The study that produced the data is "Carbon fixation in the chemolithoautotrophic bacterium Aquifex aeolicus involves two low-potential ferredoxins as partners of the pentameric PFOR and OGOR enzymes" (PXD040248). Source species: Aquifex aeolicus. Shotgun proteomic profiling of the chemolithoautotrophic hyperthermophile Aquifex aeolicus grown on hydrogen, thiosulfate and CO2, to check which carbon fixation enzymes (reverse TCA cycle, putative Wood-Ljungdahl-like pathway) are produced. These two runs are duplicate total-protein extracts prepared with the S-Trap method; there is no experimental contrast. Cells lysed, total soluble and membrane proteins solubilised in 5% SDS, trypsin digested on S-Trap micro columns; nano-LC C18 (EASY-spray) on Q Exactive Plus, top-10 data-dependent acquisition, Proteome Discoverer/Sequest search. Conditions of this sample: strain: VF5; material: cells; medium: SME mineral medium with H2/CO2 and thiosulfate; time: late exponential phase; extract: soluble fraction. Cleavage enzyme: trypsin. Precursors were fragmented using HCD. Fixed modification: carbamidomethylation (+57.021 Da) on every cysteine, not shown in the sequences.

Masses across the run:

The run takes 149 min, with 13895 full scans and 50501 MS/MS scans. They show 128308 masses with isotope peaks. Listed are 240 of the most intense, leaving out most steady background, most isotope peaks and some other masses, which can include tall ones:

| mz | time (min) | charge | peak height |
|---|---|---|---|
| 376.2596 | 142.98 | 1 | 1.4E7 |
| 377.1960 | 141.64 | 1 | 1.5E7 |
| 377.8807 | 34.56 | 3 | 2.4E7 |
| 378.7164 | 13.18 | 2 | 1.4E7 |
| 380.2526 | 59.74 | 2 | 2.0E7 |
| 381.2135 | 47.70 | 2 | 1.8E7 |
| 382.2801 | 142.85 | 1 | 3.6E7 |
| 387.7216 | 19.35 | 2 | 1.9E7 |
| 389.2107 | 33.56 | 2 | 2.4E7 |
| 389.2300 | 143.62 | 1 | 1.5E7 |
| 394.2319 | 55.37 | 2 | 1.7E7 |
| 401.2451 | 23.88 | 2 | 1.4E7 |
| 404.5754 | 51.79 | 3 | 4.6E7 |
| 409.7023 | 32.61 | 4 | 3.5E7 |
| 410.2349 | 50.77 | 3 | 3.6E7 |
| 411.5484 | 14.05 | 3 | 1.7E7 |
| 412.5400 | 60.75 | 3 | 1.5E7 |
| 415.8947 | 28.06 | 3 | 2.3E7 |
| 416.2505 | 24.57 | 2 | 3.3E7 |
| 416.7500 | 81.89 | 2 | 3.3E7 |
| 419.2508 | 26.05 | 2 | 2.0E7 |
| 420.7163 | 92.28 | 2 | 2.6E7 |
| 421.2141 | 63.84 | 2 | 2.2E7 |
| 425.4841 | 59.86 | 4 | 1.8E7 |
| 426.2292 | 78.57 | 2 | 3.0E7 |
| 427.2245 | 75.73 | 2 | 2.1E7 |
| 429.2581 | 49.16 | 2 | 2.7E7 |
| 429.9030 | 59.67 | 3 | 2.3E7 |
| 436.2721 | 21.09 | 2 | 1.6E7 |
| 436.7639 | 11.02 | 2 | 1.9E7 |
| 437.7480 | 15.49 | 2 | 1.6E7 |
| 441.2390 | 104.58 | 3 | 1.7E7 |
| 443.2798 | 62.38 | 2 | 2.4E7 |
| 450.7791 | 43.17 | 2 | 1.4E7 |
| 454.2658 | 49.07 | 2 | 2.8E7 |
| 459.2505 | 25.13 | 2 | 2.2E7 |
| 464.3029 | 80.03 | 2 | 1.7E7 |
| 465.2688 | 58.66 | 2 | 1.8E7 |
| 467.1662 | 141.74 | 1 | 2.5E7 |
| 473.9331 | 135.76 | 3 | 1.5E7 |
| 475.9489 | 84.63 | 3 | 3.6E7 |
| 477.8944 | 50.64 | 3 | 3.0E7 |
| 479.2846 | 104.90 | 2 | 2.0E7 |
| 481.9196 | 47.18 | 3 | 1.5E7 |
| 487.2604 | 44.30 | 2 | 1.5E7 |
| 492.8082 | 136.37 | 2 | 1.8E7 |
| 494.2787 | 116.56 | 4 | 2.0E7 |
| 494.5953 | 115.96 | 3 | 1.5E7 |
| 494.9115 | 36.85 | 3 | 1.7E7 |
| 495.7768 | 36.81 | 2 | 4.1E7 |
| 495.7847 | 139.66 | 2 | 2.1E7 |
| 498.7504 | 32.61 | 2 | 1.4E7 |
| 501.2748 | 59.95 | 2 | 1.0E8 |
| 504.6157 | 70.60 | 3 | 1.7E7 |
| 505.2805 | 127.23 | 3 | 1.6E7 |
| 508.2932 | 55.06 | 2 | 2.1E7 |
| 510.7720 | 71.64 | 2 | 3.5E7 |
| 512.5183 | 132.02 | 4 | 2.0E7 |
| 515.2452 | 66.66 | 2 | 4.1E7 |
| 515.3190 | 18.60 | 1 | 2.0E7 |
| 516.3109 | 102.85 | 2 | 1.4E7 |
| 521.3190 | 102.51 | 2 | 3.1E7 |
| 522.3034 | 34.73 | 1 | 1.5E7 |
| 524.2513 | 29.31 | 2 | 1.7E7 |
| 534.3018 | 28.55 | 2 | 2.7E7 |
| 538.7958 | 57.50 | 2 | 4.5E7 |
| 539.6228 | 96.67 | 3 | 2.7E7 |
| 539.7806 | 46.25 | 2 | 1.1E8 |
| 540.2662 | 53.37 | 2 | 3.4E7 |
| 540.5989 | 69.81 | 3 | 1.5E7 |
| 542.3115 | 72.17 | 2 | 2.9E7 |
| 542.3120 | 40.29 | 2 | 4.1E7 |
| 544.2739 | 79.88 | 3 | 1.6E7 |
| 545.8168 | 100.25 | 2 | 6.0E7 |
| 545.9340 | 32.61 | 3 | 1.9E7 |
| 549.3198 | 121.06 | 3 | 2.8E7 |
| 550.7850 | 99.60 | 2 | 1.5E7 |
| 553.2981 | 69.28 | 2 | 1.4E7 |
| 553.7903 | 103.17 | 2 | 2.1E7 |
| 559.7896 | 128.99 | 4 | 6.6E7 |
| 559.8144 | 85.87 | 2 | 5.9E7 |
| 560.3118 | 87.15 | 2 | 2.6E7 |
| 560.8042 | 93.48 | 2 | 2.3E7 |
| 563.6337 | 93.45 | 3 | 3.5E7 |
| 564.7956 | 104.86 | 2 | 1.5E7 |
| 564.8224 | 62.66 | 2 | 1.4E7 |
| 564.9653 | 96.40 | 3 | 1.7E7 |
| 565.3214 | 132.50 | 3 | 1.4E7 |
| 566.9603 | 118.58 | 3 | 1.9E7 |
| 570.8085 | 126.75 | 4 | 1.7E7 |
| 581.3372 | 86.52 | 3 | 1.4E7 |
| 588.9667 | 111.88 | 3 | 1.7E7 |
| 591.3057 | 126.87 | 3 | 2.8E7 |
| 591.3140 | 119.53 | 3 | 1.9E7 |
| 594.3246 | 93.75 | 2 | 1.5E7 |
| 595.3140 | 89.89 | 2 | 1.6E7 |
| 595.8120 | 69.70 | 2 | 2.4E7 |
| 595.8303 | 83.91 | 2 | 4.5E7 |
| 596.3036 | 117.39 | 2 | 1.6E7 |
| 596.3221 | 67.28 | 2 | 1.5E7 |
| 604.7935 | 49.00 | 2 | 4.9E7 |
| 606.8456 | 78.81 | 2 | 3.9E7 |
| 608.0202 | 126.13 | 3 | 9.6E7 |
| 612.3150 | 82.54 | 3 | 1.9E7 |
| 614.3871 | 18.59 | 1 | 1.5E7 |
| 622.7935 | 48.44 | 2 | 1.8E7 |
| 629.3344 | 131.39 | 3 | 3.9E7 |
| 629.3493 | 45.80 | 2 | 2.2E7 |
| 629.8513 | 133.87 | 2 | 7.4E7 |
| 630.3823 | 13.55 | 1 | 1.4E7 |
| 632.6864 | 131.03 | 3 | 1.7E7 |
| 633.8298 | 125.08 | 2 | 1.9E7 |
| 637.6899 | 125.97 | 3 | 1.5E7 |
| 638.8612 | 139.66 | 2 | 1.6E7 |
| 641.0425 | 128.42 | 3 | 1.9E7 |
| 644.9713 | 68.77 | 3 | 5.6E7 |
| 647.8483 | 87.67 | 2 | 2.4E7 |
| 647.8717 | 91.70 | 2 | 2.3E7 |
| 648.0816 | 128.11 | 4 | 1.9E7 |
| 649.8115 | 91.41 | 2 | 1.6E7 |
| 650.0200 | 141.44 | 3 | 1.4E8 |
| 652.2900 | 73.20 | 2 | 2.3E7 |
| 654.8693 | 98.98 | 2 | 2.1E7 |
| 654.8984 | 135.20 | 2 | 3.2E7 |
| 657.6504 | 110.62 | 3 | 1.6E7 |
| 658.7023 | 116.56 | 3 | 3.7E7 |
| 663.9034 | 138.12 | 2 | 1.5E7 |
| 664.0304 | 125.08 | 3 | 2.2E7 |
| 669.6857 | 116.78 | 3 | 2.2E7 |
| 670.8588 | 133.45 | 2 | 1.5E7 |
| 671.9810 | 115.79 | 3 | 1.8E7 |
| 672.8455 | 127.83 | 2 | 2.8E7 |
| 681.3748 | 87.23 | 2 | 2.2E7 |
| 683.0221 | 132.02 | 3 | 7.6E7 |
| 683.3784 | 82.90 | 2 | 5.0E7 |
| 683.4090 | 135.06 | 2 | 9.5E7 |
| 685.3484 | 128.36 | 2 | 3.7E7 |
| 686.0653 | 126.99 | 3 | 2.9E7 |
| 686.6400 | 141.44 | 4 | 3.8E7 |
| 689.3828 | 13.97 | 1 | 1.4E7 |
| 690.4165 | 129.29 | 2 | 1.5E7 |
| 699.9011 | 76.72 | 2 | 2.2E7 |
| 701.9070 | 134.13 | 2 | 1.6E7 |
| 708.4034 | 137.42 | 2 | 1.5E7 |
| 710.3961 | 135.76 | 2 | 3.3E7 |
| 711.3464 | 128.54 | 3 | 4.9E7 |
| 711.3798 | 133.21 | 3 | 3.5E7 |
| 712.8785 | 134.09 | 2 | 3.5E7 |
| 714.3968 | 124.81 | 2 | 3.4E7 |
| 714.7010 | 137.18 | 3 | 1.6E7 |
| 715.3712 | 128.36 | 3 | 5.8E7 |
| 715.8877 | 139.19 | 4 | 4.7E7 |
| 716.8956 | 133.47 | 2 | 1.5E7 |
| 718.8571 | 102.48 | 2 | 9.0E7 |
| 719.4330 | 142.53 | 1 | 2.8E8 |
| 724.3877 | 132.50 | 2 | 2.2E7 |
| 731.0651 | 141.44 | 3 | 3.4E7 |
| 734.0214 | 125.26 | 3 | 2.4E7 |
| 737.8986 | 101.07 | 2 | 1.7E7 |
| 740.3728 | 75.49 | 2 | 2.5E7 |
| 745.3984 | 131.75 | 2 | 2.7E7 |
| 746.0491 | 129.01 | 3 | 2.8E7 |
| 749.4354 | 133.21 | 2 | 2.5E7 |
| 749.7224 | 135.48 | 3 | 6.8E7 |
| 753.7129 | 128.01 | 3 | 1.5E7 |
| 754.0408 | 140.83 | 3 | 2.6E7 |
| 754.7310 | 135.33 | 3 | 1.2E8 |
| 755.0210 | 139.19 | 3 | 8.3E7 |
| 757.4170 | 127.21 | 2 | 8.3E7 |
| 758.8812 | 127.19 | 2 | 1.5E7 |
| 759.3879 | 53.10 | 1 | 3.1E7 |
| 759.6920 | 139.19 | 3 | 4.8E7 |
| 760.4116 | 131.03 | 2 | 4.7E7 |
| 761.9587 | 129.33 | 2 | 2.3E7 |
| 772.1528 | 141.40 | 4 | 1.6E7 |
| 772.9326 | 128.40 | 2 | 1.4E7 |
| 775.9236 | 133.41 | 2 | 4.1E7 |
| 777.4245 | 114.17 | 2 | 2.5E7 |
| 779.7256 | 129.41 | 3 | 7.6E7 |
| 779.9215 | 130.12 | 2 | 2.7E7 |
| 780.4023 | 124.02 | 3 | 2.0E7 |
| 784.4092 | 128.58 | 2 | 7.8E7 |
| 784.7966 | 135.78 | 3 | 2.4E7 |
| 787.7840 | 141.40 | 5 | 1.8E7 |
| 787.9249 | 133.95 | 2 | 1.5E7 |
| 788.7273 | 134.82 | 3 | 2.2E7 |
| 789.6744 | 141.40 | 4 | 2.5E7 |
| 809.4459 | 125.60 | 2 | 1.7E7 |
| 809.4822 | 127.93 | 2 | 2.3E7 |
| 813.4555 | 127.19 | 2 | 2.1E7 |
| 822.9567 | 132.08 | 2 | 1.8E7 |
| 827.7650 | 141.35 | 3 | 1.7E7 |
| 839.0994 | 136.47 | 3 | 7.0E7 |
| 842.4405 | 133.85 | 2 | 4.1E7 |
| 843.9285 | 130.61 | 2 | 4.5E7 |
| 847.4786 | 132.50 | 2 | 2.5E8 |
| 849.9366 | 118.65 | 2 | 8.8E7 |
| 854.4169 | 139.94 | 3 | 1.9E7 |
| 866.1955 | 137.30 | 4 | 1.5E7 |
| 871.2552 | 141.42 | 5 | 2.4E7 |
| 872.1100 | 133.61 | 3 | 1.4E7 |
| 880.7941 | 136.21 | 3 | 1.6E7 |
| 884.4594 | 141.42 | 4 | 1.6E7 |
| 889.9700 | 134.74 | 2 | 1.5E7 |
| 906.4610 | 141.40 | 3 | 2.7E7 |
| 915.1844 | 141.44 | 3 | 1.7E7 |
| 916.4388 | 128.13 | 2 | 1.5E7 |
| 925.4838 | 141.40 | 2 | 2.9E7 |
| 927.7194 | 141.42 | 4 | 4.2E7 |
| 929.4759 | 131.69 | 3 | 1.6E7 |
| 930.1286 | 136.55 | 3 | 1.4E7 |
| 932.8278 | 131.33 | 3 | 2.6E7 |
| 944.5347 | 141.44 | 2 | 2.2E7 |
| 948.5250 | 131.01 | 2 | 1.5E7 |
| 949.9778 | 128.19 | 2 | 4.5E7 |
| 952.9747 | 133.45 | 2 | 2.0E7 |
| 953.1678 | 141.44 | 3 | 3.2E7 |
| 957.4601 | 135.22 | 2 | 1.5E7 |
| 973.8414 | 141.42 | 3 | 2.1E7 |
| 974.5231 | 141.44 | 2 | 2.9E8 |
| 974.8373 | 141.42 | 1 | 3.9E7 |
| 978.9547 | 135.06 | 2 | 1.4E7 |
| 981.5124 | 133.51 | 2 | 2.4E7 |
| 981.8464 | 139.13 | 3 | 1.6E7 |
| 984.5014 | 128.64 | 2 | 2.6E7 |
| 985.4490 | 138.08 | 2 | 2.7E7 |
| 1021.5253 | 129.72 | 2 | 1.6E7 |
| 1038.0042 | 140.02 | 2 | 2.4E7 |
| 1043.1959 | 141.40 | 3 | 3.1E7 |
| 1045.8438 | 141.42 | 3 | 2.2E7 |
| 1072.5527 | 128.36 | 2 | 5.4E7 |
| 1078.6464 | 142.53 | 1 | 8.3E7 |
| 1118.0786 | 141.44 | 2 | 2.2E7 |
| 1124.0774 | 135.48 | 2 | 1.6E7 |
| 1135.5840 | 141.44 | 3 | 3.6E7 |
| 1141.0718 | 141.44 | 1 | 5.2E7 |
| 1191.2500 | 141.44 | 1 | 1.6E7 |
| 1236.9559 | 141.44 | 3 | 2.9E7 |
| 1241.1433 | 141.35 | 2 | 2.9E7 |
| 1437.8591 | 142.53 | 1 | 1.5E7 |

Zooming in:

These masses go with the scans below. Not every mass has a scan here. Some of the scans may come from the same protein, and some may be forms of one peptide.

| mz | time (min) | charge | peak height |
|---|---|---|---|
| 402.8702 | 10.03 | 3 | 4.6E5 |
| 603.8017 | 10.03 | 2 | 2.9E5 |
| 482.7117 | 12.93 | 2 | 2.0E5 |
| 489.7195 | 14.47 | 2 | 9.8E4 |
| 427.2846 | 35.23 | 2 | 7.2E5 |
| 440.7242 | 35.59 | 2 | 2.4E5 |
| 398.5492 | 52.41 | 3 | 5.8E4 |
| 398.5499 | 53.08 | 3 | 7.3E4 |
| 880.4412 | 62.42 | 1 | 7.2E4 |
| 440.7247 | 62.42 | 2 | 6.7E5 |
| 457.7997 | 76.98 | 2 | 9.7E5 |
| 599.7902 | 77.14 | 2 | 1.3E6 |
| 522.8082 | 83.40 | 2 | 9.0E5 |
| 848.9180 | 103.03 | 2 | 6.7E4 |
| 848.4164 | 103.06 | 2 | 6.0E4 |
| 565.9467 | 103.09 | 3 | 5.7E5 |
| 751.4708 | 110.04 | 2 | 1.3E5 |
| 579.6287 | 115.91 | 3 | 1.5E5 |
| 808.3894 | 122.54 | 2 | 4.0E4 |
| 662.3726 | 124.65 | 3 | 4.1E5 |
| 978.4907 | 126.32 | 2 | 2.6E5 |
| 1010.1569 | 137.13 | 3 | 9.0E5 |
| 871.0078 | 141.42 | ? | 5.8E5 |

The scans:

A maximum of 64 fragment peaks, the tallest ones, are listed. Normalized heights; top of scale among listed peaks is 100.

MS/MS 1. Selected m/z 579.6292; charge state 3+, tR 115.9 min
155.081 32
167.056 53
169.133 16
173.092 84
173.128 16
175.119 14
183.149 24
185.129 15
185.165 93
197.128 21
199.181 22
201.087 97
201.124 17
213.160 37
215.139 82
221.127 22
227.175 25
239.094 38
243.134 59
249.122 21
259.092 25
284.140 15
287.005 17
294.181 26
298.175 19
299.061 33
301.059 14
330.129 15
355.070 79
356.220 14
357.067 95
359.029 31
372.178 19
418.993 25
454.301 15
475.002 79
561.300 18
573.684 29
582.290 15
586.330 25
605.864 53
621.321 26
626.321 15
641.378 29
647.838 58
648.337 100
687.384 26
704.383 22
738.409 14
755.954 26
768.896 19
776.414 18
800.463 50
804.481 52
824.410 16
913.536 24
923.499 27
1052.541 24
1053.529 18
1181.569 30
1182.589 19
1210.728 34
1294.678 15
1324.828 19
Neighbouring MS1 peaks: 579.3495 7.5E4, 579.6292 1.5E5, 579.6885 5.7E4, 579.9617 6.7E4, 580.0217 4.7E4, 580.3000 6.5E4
Matches:
1. AEEILEEFKPQEFK (0.99)
From: Methyltransferase type 11 domain-containing protein (aq_2139, O67896)
What each peak is:
155.081 32 ?
167.056 53 ?
169.133 16 ?
173.092 84 a2
173.128 16 ?
175.119 14 ?
183.149 24 ?
185.129 15 ?
185.165 93 ?
197.128 21 ?
199.181 22 ?
201.087 97 b2
201.124 17 ?
213.160 37 ?
215.139 82 ?
221.127 22 ?
227.175 25 ?
239.094 38 ?
243.134 59 ?
249.122 21 ?
259.092 25 ?
284.140 15 ?
287.005 17 ?
294.181 26 y2
298.175 19 ?
299.061 33 ?
301.059 14 ?
330.129 15 b3
355.070 79 ?
356.220 14 int. EIL
357.067 95 ?
359.029 31 ?
372.178 19 int. EEI
418.993 25 ?
454.301 15 ?
475.002 79 ?
561.300 18 ?
573.684 29 ?
582.290 15 y9-18^2
586.330 25 ?
605.864 53 ?
621.321 26 ?
626.321 15 ?
641.378 29 ?
647.838 58 y10^2
648.337 100 y5
687.384 26 ?
704.383 22 y11^2
738.409 14 ?
755.954 26 ?
768.896 19 y12^2
776.414 18 ?
800.463 50 ?
804.481 52 ?
824.410 16 y13-18^2
913.536 24 ?
923.499 27 y7
1052.541 24 y8
1053.529 18 ?
1181.569 30 y9
1182.589 19 ?
1210.728 34 ?
1294.678 15 y10
1324.828 19 ?

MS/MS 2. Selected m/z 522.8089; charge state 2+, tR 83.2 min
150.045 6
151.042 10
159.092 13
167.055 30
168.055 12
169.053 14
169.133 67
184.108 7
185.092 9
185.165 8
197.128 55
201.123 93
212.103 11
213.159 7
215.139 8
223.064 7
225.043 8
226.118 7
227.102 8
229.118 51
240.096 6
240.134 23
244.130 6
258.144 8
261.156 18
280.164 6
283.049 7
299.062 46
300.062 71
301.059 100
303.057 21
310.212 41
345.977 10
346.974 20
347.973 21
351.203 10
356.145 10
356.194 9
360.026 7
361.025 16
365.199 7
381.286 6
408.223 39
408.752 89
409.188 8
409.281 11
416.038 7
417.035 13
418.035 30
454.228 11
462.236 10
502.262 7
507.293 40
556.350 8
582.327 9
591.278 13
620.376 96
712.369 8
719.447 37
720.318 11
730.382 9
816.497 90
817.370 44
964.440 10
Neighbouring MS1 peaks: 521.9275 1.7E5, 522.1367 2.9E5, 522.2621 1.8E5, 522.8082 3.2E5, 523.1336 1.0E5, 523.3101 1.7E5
Matches:
1. VEPVIVFNK (0.99)
From: Small ribosomal subunit biogenesis GTPase RsgA (rsgA, O66555)
What each peak is:
150.045 6 ?
151.042 10 ?
159.092 13 ?
167.055 30 ?
168.055 12 ?
169.053 14 ?
169.133 67 ?
184.108 7 ?
185.092 9 ?
185.165 8 ?
197.128 55 ?
201.123 93 a2
212.103 11 ?
213.159 7 ?
215.139 8 ?
223.064 7 ?
225.043 8 ?
226.118 7 ?
227.102 8 ?
229.118 51 b2
240.096 6 ?
240.134 23 ?
244.130 6 y2-17
258.144 8 ?
261.156 18 y2
280.164 6 ?
283.049 7 ?
299.062 46 ?
300.062 71 ?
301.059 100 ?
303.057 21 ?
310.212 41 int. PVI
345.977 10 ?
346.974 20 ?
347.973 21 ?
351.203 10 ?
356.145 10 ?
356.194 9 ?
360.026 7 ?
361.025 16 ?
365.199 7 ?
381.286 6 ?
408.223 39 y3
408.752 89 y7^2
409.188 8 ?
409.281 11 int. PVIV
416.038 7 ?
417.035 13 ?
418.035 30 ?
454.228 11 ?
462.236 10 ?
502.262 7 ?
507.293 40 y4
556.350 8 int. PVIVF
582.327 9 ?
591.278 13 ?
620.376 96 y5
712.369 8 ?
719.447 37 y6
720.318 11 ?
730.382 9 ?
816.497 90 y7
817.370 44 ?
964.440 10 ?

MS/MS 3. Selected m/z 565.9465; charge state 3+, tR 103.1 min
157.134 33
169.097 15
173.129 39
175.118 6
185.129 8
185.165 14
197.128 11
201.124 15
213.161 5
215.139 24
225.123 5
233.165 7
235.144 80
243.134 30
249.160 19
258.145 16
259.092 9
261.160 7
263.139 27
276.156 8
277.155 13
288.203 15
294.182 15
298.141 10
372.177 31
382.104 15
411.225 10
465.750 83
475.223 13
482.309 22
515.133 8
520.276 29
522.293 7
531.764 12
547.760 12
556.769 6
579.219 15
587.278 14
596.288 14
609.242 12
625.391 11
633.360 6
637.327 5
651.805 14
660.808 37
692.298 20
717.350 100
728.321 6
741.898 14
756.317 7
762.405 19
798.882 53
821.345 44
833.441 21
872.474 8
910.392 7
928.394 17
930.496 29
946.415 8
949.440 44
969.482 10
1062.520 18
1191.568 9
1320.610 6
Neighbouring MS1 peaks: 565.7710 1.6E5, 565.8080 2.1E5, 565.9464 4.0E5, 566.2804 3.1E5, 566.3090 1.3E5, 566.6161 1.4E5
Matches:
1. VYLEEIKELCRED (0.99)
From: Small ribosomal subunit biogenesis GTPase RsgA (rsgA, O66555)
What each peak is:
157.134 33 ?
169.097 15 ?
173.129 39 ?
175.118 6 ?
185.129 8 ?
185.165 14 ?
197.128 11 ?
201.124 15 ?
213.161 5 ?
215.139 24 int. LE-28
225.123 5 int. LE-18
233.165 7 ?
235.144 80 a2
243.134 30 int. LE
249.160 19 int. YL-28
258.145 16 int. KE
259.092 9 int. EE
261.160 7 ?
263.139 27 b2
276.156 8 ?
277.155 13 int. YL
288.203 15 ?
294.182 15 ?
298.141 10 ?
372.177 31 int. LEE
382.104 15 ?
411.225 10 ?
465.750 83 ?
475.223 13 y7^2
482.309 22 ?
515.133 8 ?
520.276 29 ?
522.293 7 ?
531.764 12 y8^2
547.760 12 ?
556.769 6 ?
579.219 15 y4
587.278 14 y9-18^2
596.288 14 y9^2
609.242 12 ?
625.391 11 ?
633.360 6 ?
637.327 5 ?
651.805 14 y10-18^2
660.808 37 y10^2
692.298 20 y5
717.350 100 y11^2
728.321 6 ?
741.898 14 ?
756.317 7 ?
762.405 19 ?
798.882 53 y12^2
821.345 44 y6
833.441 21 ?
872.474 8 ?
910.392 7 ?
928.394 17 ?
930.496 29 ?
946.415 8 ?
949.440 44 y7
969.482 10 ?
1062.520 18 y8
1191.568 9 y9
1320.610 6 y10

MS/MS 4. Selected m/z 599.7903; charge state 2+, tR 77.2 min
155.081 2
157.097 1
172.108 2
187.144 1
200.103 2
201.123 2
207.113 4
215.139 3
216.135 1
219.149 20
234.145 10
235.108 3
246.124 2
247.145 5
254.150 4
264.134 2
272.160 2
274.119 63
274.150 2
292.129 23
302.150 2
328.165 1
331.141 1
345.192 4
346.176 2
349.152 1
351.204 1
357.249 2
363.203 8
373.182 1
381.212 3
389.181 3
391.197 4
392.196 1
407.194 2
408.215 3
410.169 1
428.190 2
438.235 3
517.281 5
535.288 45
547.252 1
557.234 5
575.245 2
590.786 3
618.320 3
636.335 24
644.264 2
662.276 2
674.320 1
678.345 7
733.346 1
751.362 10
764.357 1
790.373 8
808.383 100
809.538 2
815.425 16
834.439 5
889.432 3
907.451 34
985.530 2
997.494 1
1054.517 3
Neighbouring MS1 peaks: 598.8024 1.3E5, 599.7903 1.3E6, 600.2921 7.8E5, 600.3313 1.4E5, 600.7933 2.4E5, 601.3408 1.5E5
Matches:
1. GSFVGDTPGFSK (0.99)
From: Small ribosomal subunit biogenesis GTPase RsgA (rsgA, O66555)
What each peak is:
155.081 2 int. PG
157.097 1 int. VG
172.108 2 ?
187.144 1 ?
200.103 2 ?
201.123 2 ?
207.113 4 int. SF-28
215.139 3 ?
216.135 1 y2-18
219.149 20 int. FV-28
234.145 10 y2
235.108 3 int. SF
246.124 2 ?
247.145 5 int. FV
254.150 4 ?
264.134 2 a3
272.160 2 ?
274.119 63 b3-18
274.150 2 ?
292.129 23 b3
302.150 2 int. PGF
328.165 1 ?
331.141 1 ?
345.192 4 ?
346.176 2 ?
349.152 1 ?
351.204 1 ?
357.249 2 ?
363.203 8 y3-18
373.182 1 ?
381.212 3 y3
389.181 3 int. PGFS
391.197 4 b4
392.196 1 ?
407.194 2 ?
408.215 3 ?
410.169 1 ?
428.190 2 ?
438.235 3 y4
517.281 5 y5-18
535.288 45 y5
547.252 1 ?
557.234 5 ?
575.245 2 ?
590.786 3 p-18^2
618.320 3 y6-18
636.335 24 y6
644.264 2 ?
662.276 2 ?
674.320 1 ?
678.345 7 ?
733.346 1 y7-18
751.362 10 y7
764.357 1 ?
790.373 8 y8-18
808.383 100 y8
809.538 2 ?
815.425 16 ?
834.439 5 ?
889.432 3 ?
907.451 34 y9
985.530 2 ?
997.494 1 ?
1054.517 3 y10

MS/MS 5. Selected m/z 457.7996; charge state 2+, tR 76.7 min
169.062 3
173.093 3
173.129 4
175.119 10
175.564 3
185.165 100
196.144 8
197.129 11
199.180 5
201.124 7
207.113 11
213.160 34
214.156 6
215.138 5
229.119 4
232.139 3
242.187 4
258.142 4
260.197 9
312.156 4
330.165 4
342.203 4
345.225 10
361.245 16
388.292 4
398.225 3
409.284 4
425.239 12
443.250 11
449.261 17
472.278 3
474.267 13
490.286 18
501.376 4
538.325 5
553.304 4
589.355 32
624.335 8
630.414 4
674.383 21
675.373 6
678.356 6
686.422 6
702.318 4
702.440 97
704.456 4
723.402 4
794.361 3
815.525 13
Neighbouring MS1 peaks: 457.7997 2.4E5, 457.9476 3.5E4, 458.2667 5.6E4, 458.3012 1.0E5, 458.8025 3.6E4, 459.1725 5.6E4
Matches:
1. VIIVETLK (0.99)
From: Small ribosomal subunit biogenesis GTPase RsgA (rsgA, O66555)
What each peak is:
169.062 3 ?
173.093 3 ?
173.129 4 ?
175.119 10 ?
175.564 3 ?
185.165 100 a2
196.144 8 ?
197.129 11 int. TL-18
199.180 5 ?
201.124 7 int. VE-28
207.113 11 ?
213.160 34 b2
214.156 6 ?
215.138 5 int. TL
229.119 4 int. VE
232.139 3 ?
242.187 4 y2-18
258.142 4 ?
260.197 9 y2
312.156 4 int. VET-18
330.165 4 int. VET
342.203 4 int. IVE
345.225 10 ?
361.245 16 y3
388.292 4 ?
398.225 3 ?
409.284 4 ?
425.239 12 ?
443.250 11 int. IVET
449.261 17 ?
472.278 3 y4-18
474.267 13 ?
490.286 18 y4
501.376 4 ?
538.325 5 ?
553.304 4 ?
589.355 32 y5
624.335 8 ?
630.414 4 ?
674.383 21 ?
675.373 6 ?
678.356 6 ?
686.422 6 ?
702.318 4 ?
702.440 97 y6
704.456 4 ?
723.402 4 ?
794.361 3 ?
815.525 13 y7

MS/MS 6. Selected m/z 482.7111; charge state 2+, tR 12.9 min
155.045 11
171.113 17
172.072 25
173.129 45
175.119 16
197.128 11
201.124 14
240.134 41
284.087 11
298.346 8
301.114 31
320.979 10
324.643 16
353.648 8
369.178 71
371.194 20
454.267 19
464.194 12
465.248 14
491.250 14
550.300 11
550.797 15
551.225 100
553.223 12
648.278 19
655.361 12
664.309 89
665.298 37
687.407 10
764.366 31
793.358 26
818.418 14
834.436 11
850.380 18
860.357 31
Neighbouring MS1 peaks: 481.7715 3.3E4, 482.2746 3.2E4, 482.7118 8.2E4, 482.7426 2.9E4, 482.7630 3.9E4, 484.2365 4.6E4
Matches:
1. NGEISCER (0.99)
From: Small ribosomal subunit biogenesis GTPase RsgA (rsgA, O66555)
What each peak is:
155.045 11 b2-17
171.113 17 ?
172.072 25 b2
173.129 45 ?
175.119 16 y1
197.128 11 ?
201.124 14 ?
240.134 41 ?
284.087 11 b3-17
298.346 8 ?
301.114 31 b3
320.979 10 ?
324.643 16 ?
353.648 8 ?
369.178 71 ?
371.194 20 ?
454.267 19 ?
464.194 12 y3
465.248 14 ?
491.250 14 ?
550.300 11 ?
550.797 15 ?
551.225 100 y4
553.223 12 ?
648.278 19 ?
655.361 12 ?
664.309 89 y5
665.298 37 ?
687.407 10 ?
764.366 31 ?
793.358 26 y6
818.418 14 ?
834.436 11 ?
850.380 18 y7
860.357 31 ?

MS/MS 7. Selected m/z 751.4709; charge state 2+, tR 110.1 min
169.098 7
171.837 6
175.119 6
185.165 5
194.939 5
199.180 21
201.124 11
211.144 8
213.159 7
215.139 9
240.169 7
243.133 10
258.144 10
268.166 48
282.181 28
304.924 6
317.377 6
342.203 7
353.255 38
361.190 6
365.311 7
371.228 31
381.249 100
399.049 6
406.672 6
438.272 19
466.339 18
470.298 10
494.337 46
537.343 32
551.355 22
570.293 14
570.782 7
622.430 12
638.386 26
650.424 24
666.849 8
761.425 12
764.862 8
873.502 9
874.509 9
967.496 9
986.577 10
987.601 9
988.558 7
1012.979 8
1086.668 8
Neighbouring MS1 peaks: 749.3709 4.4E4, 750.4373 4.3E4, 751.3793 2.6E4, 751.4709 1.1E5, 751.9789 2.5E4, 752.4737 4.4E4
Matches: no peptide assigned

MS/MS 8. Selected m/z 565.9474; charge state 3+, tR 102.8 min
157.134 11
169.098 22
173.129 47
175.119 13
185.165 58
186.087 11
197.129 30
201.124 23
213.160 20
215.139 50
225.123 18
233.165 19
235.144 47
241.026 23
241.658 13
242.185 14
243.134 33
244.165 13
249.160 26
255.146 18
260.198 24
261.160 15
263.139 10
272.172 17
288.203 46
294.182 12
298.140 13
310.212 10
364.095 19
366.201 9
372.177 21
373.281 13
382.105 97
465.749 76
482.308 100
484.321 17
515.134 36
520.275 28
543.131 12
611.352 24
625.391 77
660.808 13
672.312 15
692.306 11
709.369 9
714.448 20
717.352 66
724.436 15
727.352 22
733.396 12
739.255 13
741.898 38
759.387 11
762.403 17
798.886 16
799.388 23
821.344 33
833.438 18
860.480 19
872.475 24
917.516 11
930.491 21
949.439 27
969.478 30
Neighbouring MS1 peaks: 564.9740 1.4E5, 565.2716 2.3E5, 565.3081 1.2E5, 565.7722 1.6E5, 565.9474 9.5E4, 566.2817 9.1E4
The same precursor as scan 3 and at about the same time. Recurring here: scan 3's b2, y5, y6, y7, y10^2, y11^2 and y12^2.
Matches:
1. VYLEEIKELCRED (0.90)
From: Small ribosomal subunit biogenesis GTPase RsgA (rsgA, O66555)
What each peak is:
157.134 11 ?
169.098 22 ?
173.129 47 ?
175.119 13 ?
185.165 58 ?
186.087 11 ?
197.129 30 ?
201.124 23 ?
213.160 20 ?
215.139 50 ?
225.123 18 ?
233.165 19 ?
235.144 47 a2
241.026 23 ?
241.658 13 ?
242.185 14 ?
243.134 33 ?
244.165 13 ?
249.160 26 ?
255.146 18 ?
260.198 24 ?
261.160 15 ?
263.139 10 b2
272.172 17 ?
288.203 46 ?
294.182 12 ?
298.140 13 ?
310.212 10 ?
364.095 19 ?
366.201 9 ?
372.177 21 ?
373.281 13 ?
382.105 97 ?
465.749 76 ?
482.308 100 ?
484.321 17 ?
515.134 36 ?
520.275 28 ?
543.131 12 ?
611.352 24 ?
625.391 77 ?
660.808 13 y10^2
672.312 15 ?
692.306 11 y5
709.369 9 ?
714.448 20 ?
717.352 66 y11^2
724.436 15 ?
727.352 22 ?
733.396 12 ?
739.255 13 ?
741.898 38 ?
759.387 11 ?
762.403 17 ?
798.886 16 y12^2
799.388 23 y12^2 13C
821.344 33 y6
833.438 18 ?
860.480 19 ?
872.475 24 ?
917.516 11 ?
930.491 21 ?
949.439 27 y7
969.478 30 ?
Likely interfering peptide: GQYGHAIIEIEPLPR (3+), giving y1 175.119, b2 186.087, y2 272.172, y4 482.308, y5 611.352, y6 724.436, b7 727.352, b9 969.478

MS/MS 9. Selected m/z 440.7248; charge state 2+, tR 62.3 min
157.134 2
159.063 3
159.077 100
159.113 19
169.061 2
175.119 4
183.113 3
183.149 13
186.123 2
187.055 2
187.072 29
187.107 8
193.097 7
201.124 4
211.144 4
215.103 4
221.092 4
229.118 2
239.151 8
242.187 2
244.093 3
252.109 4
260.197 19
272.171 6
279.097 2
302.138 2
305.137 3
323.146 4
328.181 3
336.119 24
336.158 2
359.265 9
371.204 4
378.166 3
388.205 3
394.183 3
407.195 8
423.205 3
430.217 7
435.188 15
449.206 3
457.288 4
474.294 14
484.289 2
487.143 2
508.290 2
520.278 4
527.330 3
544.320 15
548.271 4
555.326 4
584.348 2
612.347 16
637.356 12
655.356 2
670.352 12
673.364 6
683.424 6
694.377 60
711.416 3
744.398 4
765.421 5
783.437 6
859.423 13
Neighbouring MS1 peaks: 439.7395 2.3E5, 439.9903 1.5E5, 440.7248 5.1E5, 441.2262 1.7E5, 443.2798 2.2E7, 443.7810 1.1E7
Matches:
1. DAGYDVLK (0.99)
From: Small ribosomal subunit biogenesis GTPase RsgA (rsgA, O66555)
What each peak is:
157.134 2 ?
159.063 3 ?
159.077 100 a2
159.113 19 ?
169.061 2 b2-18
175.119 4 ?
183.113 3 ?
183.149 13 ?
186.123 2 ?
187.055 2 ?
187.072 29 b2
187.107 8 int. DV-28
193.097 7 int. GY-28
201.124 4 ?
211.144 4 ?
215.103 4 int. DV
221.092 4 int. GY
229.118 2 ?
239.151 8 ?
242.187 2 y2-18
244.093 3 b3
252.109 4 ?
260.197 19 y2
272.171 6 ?
279.097 2 int. YD
302.138 2 ?
305.137 3 ?
323.146 4 ?
328.181 3 ?
336.119 24 int. GYD
336.158 2 ?
359.265 9 y3
371.204 4 ?
378.166 3 int. YDV
388.205 3 ?
394.183 3 ?
407.195 8 ?
423.205 3 ?
430.217 7 ?
435.188 15 int. GYDV
449.206 3 ?
457.288 4 ?
474.294 14 y4
484.289 2 ?
487.143 2 ?
508.290 2 ?
520.278 4 ?
527.330 3 ?
544.320 15 ?
548.271 4 ?
555.326 4 ?
584.348 2 ?
612.347 16 ?
637.356 12 y5
655.356 2 ?
670.352 12 ?
673.364 6 ?
683.424 6 ?
694.377 60 y6
711.416 3 ?
744.398 4 ?
765.421 5 y7
783.437 6 ?
859.423 13 ?

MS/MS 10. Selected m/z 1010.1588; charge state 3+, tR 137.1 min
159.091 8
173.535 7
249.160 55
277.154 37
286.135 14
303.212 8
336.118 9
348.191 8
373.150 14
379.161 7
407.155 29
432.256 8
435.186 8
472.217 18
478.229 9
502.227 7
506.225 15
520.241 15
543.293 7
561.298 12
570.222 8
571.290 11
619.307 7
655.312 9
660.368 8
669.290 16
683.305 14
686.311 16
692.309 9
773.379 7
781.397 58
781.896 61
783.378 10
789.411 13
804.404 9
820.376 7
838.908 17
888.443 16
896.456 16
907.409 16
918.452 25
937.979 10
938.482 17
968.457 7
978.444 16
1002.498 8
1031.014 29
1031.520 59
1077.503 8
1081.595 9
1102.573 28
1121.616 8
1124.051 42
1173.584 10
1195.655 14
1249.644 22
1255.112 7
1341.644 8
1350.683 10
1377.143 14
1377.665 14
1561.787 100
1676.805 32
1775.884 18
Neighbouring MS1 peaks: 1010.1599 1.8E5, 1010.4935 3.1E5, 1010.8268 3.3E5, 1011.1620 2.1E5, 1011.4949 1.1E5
Matches:
1. IYAGDYVWGEVVDPNTFAIEEVEERK (0.99)
From: a variant or close relative of Small ribosomal subunit biogenesis GTPase RsgA (rsgA, O66555)
What each peak is:
159.091 8 W immonium
173.535 7 ?
249.160 55 a2
277.154 37 b2
286.135 14 ?
303.212 8 y2
336.118 9 int. GDY
348.191 8 b3
373.150 14 int. WGE
379.161 7 ?
407.155 29 int. YAGD
432.256 8 y3
435.186 8 int. GDYV
472.217 18 int. VWGE
478.229 9 ?
502.227 7 b5-18
506.225 15 ?
520.241 15 b5
543.293 7 y4-18
561.298 12 y4
570.222 8 ?
571.290 11 ?
619.307 7 ?
655.312 9 a6
660.368 8 y5
669.290 16 ?
683.305 14 b6
686.311 16 ?
692.309 9 ?
773.379 7 ?
781.397 58 y13^2
781.896 61 y13^2 13C
783.378 10 ?
789.411 13 y6
804.404 9 ?
820.376 7 ?
838.908 17 y14^2
888.443 16 y15^2
896.456 16 ?
907.409 16 ?
918.452 25 y7
937.979 10 y16^2
938.482 17 y16^2 13C
968.457 7 b8
978.444 16 ?
1002.498 8 y17^2
1031.014 29 y18^2
1031.520 59 y18^2 13C
1077.503 8 ?
1081.595 9 ?
1102.573 28 y9
1121.616 8 ?
1124.051 42 y19^2
1173.584 10 y20^2
1195.655 14 ?
1249.644 22 y10
1255.112 7 y21^2
1341.644 8 ?
1350.683 10 y11
1377.143 14 ?
1377.665 14 ?
1561.787 100 y13
1676.805 32 y14
1775.884 18 y15

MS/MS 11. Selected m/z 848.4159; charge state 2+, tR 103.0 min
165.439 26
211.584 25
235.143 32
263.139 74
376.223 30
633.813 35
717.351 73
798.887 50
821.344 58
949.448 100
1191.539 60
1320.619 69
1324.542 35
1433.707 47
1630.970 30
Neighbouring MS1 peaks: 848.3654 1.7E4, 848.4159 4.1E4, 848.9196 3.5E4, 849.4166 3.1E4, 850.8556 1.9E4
The same neutral mass as scan 3, at another charge and at about the same time. Recurring here: that scan's b2, y6, y7, y10, y11^2 and y12^2.
Matches:
1. VYLEEIKELCRED (0.90)
From: Small ribosomal subunit biogenesis GTPase RsgA (rsgA, O66555)
What each peak is:
165.439 26 ?
211.584 25 ?
235.143 32 a2
263.139 74 b2
376.223 30 b3
633.813 35 ?
717.351 73 y11^2
798.887 50 y12^2
821.344 58 y6
949.448 100 y7
1191.539 60 ?
1320.619 69 y10
1324.542 35 ?
1433.707 47 y11
1630.970 30 ?

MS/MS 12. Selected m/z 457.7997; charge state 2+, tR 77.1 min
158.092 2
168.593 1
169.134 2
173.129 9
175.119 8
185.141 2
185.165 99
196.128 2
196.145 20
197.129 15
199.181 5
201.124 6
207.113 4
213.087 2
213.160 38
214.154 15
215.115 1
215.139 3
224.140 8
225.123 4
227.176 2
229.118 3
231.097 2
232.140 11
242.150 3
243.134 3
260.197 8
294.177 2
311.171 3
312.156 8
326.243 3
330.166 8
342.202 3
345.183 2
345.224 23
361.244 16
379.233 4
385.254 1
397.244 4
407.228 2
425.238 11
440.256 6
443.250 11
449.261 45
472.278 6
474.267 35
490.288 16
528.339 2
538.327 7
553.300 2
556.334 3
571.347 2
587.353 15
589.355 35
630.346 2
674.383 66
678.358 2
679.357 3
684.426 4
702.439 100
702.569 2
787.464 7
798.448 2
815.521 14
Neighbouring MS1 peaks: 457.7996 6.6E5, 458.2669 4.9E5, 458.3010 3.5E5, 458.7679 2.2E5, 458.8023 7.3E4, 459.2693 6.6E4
Same precursor as scan 5 and at about the same time. Shared peaks include scan 5's b2, y2, y3, y4, y5, y6 and y7.
Matches:
1. VIIVETLK (0.99)
From: Small ribosomal subunit biogenesis GTPase RsgA (rsgA, O66555)
What each peak is:
158.092 2 ?
168.593 1 ?
169.134 2 ?
173.129 9 ?
175.119 8 ?
185.141 2 ?
185.165 99 a2
196.128 2 ?
196.145 20 ?
197.129 15 int. TL-18
199.181 5 int. II-28
201.124 6 int. VE-28
207.113 4 ?
213.087 2 int. ET-18
213.160 38 b2
214.154 15 ?
215.115 1 ?
215.139 3 int. TL
224.140 8 ?
225.123 4 ?
227.176 2 int. II
229.118 3 int. VE
231.097 2 int. ET
232.140 11 ?
242.150 3 ?
243.134 3 ?
260.197 8 y2
294.177 2 ?
311.171 3 ?
312.156 8 int. VET-18
326.243 3 b3
330.166 8 int. VET
342.202 3 int. IVE
345.183 2 ?
345.224 23 ?
361.244 16 y3
379.233 4 ?
385.254 1 ?
397.244 4 ?
407.228 2 ?
425.238 11 ?
440.256 6 ?
443.250 11 int. IVET
449.261 45 ?
472.278 6 y4-18
474.267 35 ?
490.288 16 y4
528.339 2 ?
538.327 7 ?
553.300 2 ?
556.334 3 ?
571.347 2 y5-18
587.353 15 ?
589.355 35 y5
630.346 2 ?
674.383 66 ?
678.358 2 ?
679.357 3 ?
684.426 4 y6-18
702.439 100 y6
702.569 2 ?
787.464 7 ?
798.448 2 ?
815.521 14 y7

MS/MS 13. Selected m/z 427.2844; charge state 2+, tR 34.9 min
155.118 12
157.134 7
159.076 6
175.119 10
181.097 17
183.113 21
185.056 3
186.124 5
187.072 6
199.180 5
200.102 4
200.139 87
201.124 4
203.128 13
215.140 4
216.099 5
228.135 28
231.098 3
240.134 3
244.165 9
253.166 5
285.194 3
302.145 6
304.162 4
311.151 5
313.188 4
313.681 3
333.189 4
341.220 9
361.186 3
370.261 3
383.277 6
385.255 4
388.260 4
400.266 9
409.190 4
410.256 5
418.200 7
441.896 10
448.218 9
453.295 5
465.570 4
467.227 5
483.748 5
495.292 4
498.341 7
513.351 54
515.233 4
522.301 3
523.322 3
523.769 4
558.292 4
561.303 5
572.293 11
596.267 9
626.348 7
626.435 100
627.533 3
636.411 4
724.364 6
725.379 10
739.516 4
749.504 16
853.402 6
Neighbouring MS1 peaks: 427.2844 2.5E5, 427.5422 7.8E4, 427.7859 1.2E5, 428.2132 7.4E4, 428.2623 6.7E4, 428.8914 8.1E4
Matches:
1. NLLIRPK (0.98)
From: Small ribosomal subunit biogenesis GTPase RsgA (rsgA, O66555)
What each peak is:
155.118 12 ?
157.134 7 ?
159.076 6 ?
175.119 10 ?
181.097 17 ?
183.113 21 ?
185.056 3 ?
186.124 5 ?
187.072 6 ?
199.180 5 ?
200.102 4 ?
200.139 87 a2
201.124 4 ?
203.128 13 ?
215.140 4 ?
216.099 5 ?
228.135 28 b2
231.098 3 ?
240.134 3 ?
244.165 9 y2
253.166 5 ?
285.194 3 ?
302.145 6 ?
304.162 4 ?
311.151 5 ?
313.188 4 ?
313.681 3 ?
333.189 4 ?
341.220 9 b3
361.186 3 ?
370.261 3 y6^2
383.277 6 int. LIR
385.255 4 ?
388.260 4 ?
400.266 9 y3
409.190 4 ?
410.256 5 ?
418.200 7 ?
441.896 10 ?
448.218 9 ?
453.295 5 ?
465.570 4 ?
467.227 5 ?
483.748 5 ?
495.292 4 ?
498.341 7 ?
513.351 54 y4
515.233 4 ?
522.301 3 ?
523.322 3 ?
523.769 4 ?
558.292 4 ?
561.303 5 ?
572.293 11 ?
596.267 9 ?
626.348 7 ?
626.435 100 y5
627.533 3 ?
636.411 4 ?
724.364 6 ?
725.379 10 ?
739.516 4 y6
749.504 16 ?
853.402 6 ?
Likely interfering peptide: NEALEKEYER (3+), giving y1 175.119, y2 304.162, y3 467.227, y4 596.267, y5 724.364, y6 853.402

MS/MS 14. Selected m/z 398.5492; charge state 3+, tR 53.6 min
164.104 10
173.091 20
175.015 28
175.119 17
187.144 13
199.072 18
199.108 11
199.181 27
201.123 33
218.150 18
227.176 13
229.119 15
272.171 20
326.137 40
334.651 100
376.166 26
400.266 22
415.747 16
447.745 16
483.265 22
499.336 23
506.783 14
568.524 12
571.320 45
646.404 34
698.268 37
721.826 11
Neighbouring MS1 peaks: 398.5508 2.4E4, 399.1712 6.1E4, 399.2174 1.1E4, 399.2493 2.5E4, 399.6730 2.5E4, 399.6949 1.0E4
Matches:
1. VEATM[+15.9949]FVKPR (0.99)
From: Small ribosomal subunit biogenesis GTPase RsgA (rsgA, O66555)
What each peak is:
164.104 10 ?
173.091 20 ?
175.015 28 ?
175.119 17 y1
187.144 13 ?
199.072 18 ?
199.108 11 ?
199.181 27 ?
201.123 33 a2
218.150 18 ?
227.176 13 ?
229.119 15 b2
272.171 20 y2
326.137 40 ?
334.651 100 ?
376.166 26 ?
400.266 22 y3
415.747 16 y7-64^2
447.745 16 y7^2
483.265 22 y8^2
499.336 23 y4
506.783 14 ?
568.524 12 ?
571.320 45 ?
646.404 34 y5
698.268 37 ?
721.826 11 ?

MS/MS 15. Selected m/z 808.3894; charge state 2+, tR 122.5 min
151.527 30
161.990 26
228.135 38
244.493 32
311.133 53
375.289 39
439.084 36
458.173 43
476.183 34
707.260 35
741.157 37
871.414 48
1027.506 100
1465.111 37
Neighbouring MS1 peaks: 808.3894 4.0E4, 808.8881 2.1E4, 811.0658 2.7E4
Matches:
1. EAQM[+15.9949]IGVYLFEDGK (0.60)
2. none of these (0.40)
From: Small ribosomal subunit biogenesis GTPase RsgA (rsgA, O66555), if the peptide is right
What each peak is:
151.527 30 ?
161.990 26 ?
228.135 38 ?
244.493 32 ?
311.133 53 b3-18
375.289 39 ?
439.084 36 ?
458.173 43 b4-18
476.183 34 b4
707.260 35 ?
741.157 37 ?
871.414 48 y7
1027.506 100 y9
1465.111 37 ?

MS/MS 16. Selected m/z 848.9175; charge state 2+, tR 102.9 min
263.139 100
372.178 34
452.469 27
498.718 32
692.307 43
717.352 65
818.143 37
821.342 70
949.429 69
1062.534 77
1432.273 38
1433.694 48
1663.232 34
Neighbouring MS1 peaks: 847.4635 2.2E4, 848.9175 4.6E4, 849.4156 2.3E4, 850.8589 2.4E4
Matches:
1. VYLEEIKELCRED as its M+1 isotope (0.90)
From: Small ribosomal subunit biogenesis GTPase RsgA (rsgA, O66555)
What each peak is:
263.139 100 b2
372.178 34 int. LEE
452.469 27 ?
498.718 32 ?
692.307 43 y5
717.352 65 y11^2
818.143 37 ?
821.342 70 y6
949.429 69 y7
1062.534 77 y8
1432.273 38 ?
1433.694 48 y11
1663.232 34 ?

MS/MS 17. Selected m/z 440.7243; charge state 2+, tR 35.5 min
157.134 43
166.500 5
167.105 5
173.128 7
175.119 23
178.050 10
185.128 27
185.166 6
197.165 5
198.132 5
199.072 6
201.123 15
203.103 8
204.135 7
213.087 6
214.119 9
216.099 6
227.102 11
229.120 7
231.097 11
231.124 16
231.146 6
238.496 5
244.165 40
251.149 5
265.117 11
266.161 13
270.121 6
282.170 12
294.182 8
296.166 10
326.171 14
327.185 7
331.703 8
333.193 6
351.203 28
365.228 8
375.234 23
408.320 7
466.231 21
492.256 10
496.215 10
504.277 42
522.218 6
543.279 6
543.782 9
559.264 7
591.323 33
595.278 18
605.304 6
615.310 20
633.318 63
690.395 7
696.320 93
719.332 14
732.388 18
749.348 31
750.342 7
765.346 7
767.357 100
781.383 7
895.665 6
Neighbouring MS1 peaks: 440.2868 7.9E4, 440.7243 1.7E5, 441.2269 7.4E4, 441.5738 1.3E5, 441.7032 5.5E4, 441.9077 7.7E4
Matches: unassigned
A peptide near this m/z would explain some peaks: KHPEVVEESIR (3+), giving y1 175.119, b2 266.161, y3 375.234, b4 492.256, y4 504.277, b5 591.323, y5 633.318, b6 690.395, y6 732.388

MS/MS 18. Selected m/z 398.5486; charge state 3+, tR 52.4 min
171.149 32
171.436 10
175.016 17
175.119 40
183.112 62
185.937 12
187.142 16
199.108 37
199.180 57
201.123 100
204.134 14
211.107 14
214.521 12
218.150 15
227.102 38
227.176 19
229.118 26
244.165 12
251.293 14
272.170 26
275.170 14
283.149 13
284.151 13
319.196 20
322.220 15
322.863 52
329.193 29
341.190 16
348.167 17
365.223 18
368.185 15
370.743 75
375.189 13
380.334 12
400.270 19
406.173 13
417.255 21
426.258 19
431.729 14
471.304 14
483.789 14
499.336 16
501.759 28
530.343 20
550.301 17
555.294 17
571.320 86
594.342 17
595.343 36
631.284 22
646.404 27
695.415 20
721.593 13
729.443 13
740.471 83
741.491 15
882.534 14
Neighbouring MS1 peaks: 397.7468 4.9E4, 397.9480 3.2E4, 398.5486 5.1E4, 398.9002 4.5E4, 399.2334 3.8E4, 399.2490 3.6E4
The same precursor as scan 14. Shared peaks include scan 14's b2, y1, y2, y3, y4 and y5.
Matches:
1. VEATM[+15.9949]FVKPR (0.98)
From: Small ribosomal subunit biogenesis GTPase RsgA (rsgA, O66555)
What each peak is:
171.149 32 ?
171.436 10 ?
175.016 17 ?
175.119 40 y1
183.112 62 ?
185.937 12 ?
187.142 16 ?
199.108 37 ?
199.180 57 ?
201.123 100 a2
204.134 14 ?
211.107 14 b2-18
214.521 12 ?
218.150 15 ?
227.102 38 ?
227.176 19 ?
229.118 26 b2
244.165 12 ?
251.293 14 ?
272.170 26 y2
275.170 14 ?
283.149 13 ?
284.151 13 ?
319.196 20 ?
322.220 15 ?
322.863 52 ?
329.193 29 ?
341.190 16 ?
348.167 17 ?
365.223 18 ?
368.185 15 ?
370.743 75 ?
375.189 13 ?
380.334 12 ?
400.270 19 y3
406.173 13 ?
417.255 21 ?
426.258 19 ?
431.729 14 ?
471.304 14 ?
483.789 14 ?
499.336 16 y4
501.759 28 ?
530.343 20 ?
550.301 17 ?
555.294 17 ?
571.320 86 ?
594.342 17 ?
595.343 36 ?
631.284 22 ?
646.404 27 y5
695.415 20 ?
721.593 13 ?
729.443 13 y6-64
740.471 83 ?
741.491 15 ?
882.534 14 ?

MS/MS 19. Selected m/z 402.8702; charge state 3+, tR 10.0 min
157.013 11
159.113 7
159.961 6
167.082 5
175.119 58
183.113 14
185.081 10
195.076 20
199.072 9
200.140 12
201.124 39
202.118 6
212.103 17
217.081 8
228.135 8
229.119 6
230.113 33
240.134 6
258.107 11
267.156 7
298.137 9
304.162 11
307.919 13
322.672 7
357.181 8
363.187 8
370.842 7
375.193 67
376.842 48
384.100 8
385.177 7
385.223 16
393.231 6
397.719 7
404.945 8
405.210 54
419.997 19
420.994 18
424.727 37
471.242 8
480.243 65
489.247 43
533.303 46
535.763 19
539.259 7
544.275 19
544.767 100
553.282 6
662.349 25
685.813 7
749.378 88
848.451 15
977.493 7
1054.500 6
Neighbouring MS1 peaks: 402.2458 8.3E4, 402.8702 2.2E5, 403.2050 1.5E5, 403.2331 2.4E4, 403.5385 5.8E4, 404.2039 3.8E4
Matches:
1. TQEVSEKTER (0.99)
From: Small ribosomal subunit biogenesis GTPase RsgA (rsgA, O66555)
What each peak is:
157.013 11 ?
159.113 7 ?
159.961 6 ?
167.082 5 ?
175.119 58 y1
183.113 14 ?
185.081 10 ?
195.076 20 ?
199.072 9 int. SE-18
200.140 12 ?
201.124 39 int. EV-28
202.118 6 a2
212.103 17 b2-18
217.081 8 int. SE
228.135 8 ?
229.119 6 int. EV
230.113 33 b2
240.134 6 ?
258.107 11 int. QE
267.156 7 y4^2
298.137 9 ?
304.162 11 y2
307.919 13 ?
322.672 7 y5-18^2
357.181 8 ?
363.187 8 ?
370.842 7 ?
375.193 67 y6^2
376.842 48 ?
384.100 8 ?
385.177 7 ?
385.223 16 ?
393.231 6 ?
397.719 7 ?
404.945 8 ?
405.210 54 y3
419.997 19 ?
420.994 18 ?
424.727 37 y7^2
471.242 8 ?
480.243 65 y8-18^2
489.247 43 y8^2
533.303 46 y4
535.763 19 ?
539.259 7 ?
544.275 19 y9-18^2
544.767 100 y9-17^2
553.282 6 y9^2
662.349 25 y5
685.813 7 ?
749.378 88 y6
848.451 15 y7
977.493 7 y8
1054.500 6 ?

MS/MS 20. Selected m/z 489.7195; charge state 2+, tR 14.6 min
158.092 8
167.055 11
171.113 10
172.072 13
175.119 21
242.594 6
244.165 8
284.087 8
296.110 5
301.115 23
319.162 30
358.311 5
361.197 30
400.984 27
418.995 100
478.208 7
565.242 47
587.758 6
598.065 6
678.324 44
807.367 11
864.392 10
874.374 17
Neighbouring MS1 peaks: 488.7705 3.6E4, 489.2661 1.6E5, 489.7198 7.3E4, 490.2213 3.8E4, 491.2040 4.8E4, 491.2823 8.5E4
Compared with scan 6, this peptide measures about 14.02 Da heavier. The peaks in common include scan 6's b2, b3 and y1. Moved by the same mass: scan 6's y3 to 478.208, y4 to 565.242, y5 to 678.324, y6 to 807.367, y7 to 864.392.
Matches:
1. NGEISCE[+14.0157]R (0.90)
From: Small ribosomal subunit biogenesis GTPase RsgA (rsgA, O66555)
What each peak is:
158.092 8 y1-17
167.055 11 ?
171.113 10 ?
172.072 13 b2
175.119 21 y1
242.594 6 ?
244.165 8 ?
284.087 8 b3-17
296.110 5 ?
301.115 23 b3
319.162 30 ?
358.311 5 ?
361.197 30 ?
400.984 27 ?
418.995 100 ?
478.208 7 y3
565.242 47 y4
587.758 6 ?
598.065 6 ?
678.324 44 y5
807.367 11 y6
864.392 10 y7
874.374 17 ?

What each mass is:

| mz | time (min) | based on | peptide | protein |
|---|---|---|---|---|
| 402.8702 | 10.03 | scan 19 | TQEVSEKTER | rsgA |
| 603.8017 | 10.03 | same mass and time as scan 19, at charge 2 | TQEVSEKTER | rsgA |
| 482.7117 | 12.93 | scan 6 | NGEISCER | rsgA |
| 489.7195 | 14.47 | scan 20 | NGEISCE[+14.0157]R | rsgA |
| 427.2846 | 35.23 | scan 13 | NLLIRPK | rsgA |
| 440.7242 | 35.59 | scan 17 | not assigned | - |
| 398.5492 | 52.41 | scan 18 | VEATM[+15.9949]FVKPR | rsgA |
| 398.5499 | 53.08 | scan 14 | VEATM[+15.9949]FVKPR | rsgA |
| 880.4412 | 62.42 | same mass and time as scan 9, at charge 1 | DAGYDVLK | rsgA |
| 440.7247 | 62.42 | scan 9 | DAGYDVLK | rsgA |
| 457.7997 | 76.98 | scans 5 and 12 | VIIVETLK | rsgA |
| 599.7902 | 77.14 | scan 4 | GSFVGDTPGFSK | rsgA |
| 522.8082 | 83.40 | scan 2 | VEPVIVFNK | rsgA |
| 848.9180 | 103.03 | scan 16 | VYLEEIKELCRED as its M+1 isotope | rsgA |
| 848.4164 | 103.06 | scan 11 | VYLEEIKELCRED | rsgA |
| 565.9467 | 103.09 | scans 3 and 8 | VYLEEIKELCRED | rsgA |
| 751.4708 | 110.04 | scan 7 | not assigned | - |
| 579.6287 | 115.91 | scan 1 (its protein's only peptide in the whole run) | AEEILEEFKPQEFK | Methyltransferase type 11 domain-containing protein (O67896) (rests on one peptide) |
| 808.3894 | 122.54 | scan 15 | EAQM[+15.9949]IGVYLFEDGK (uncertain) | rsgA, if the peptide is right |
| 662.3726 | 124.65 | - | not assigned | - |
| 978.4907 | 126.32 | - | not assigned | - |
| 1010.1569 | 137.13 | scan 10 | IYAGDYVWGEVVDPNTFAIEEVEERK | a variant or close relative of rsgA |
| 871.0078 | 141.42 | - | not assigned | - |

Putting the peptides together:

- Scans 2, 3, 4, 5, 6, 8, 9, 10, 11, 12, 13, 14, 16, 18, 19 and 20: 10 peptides of Small ribosomal subunit biogenesis GTPase RsgA (rsgA, O66555) or of its close relatives. Scan 15 may belong here too.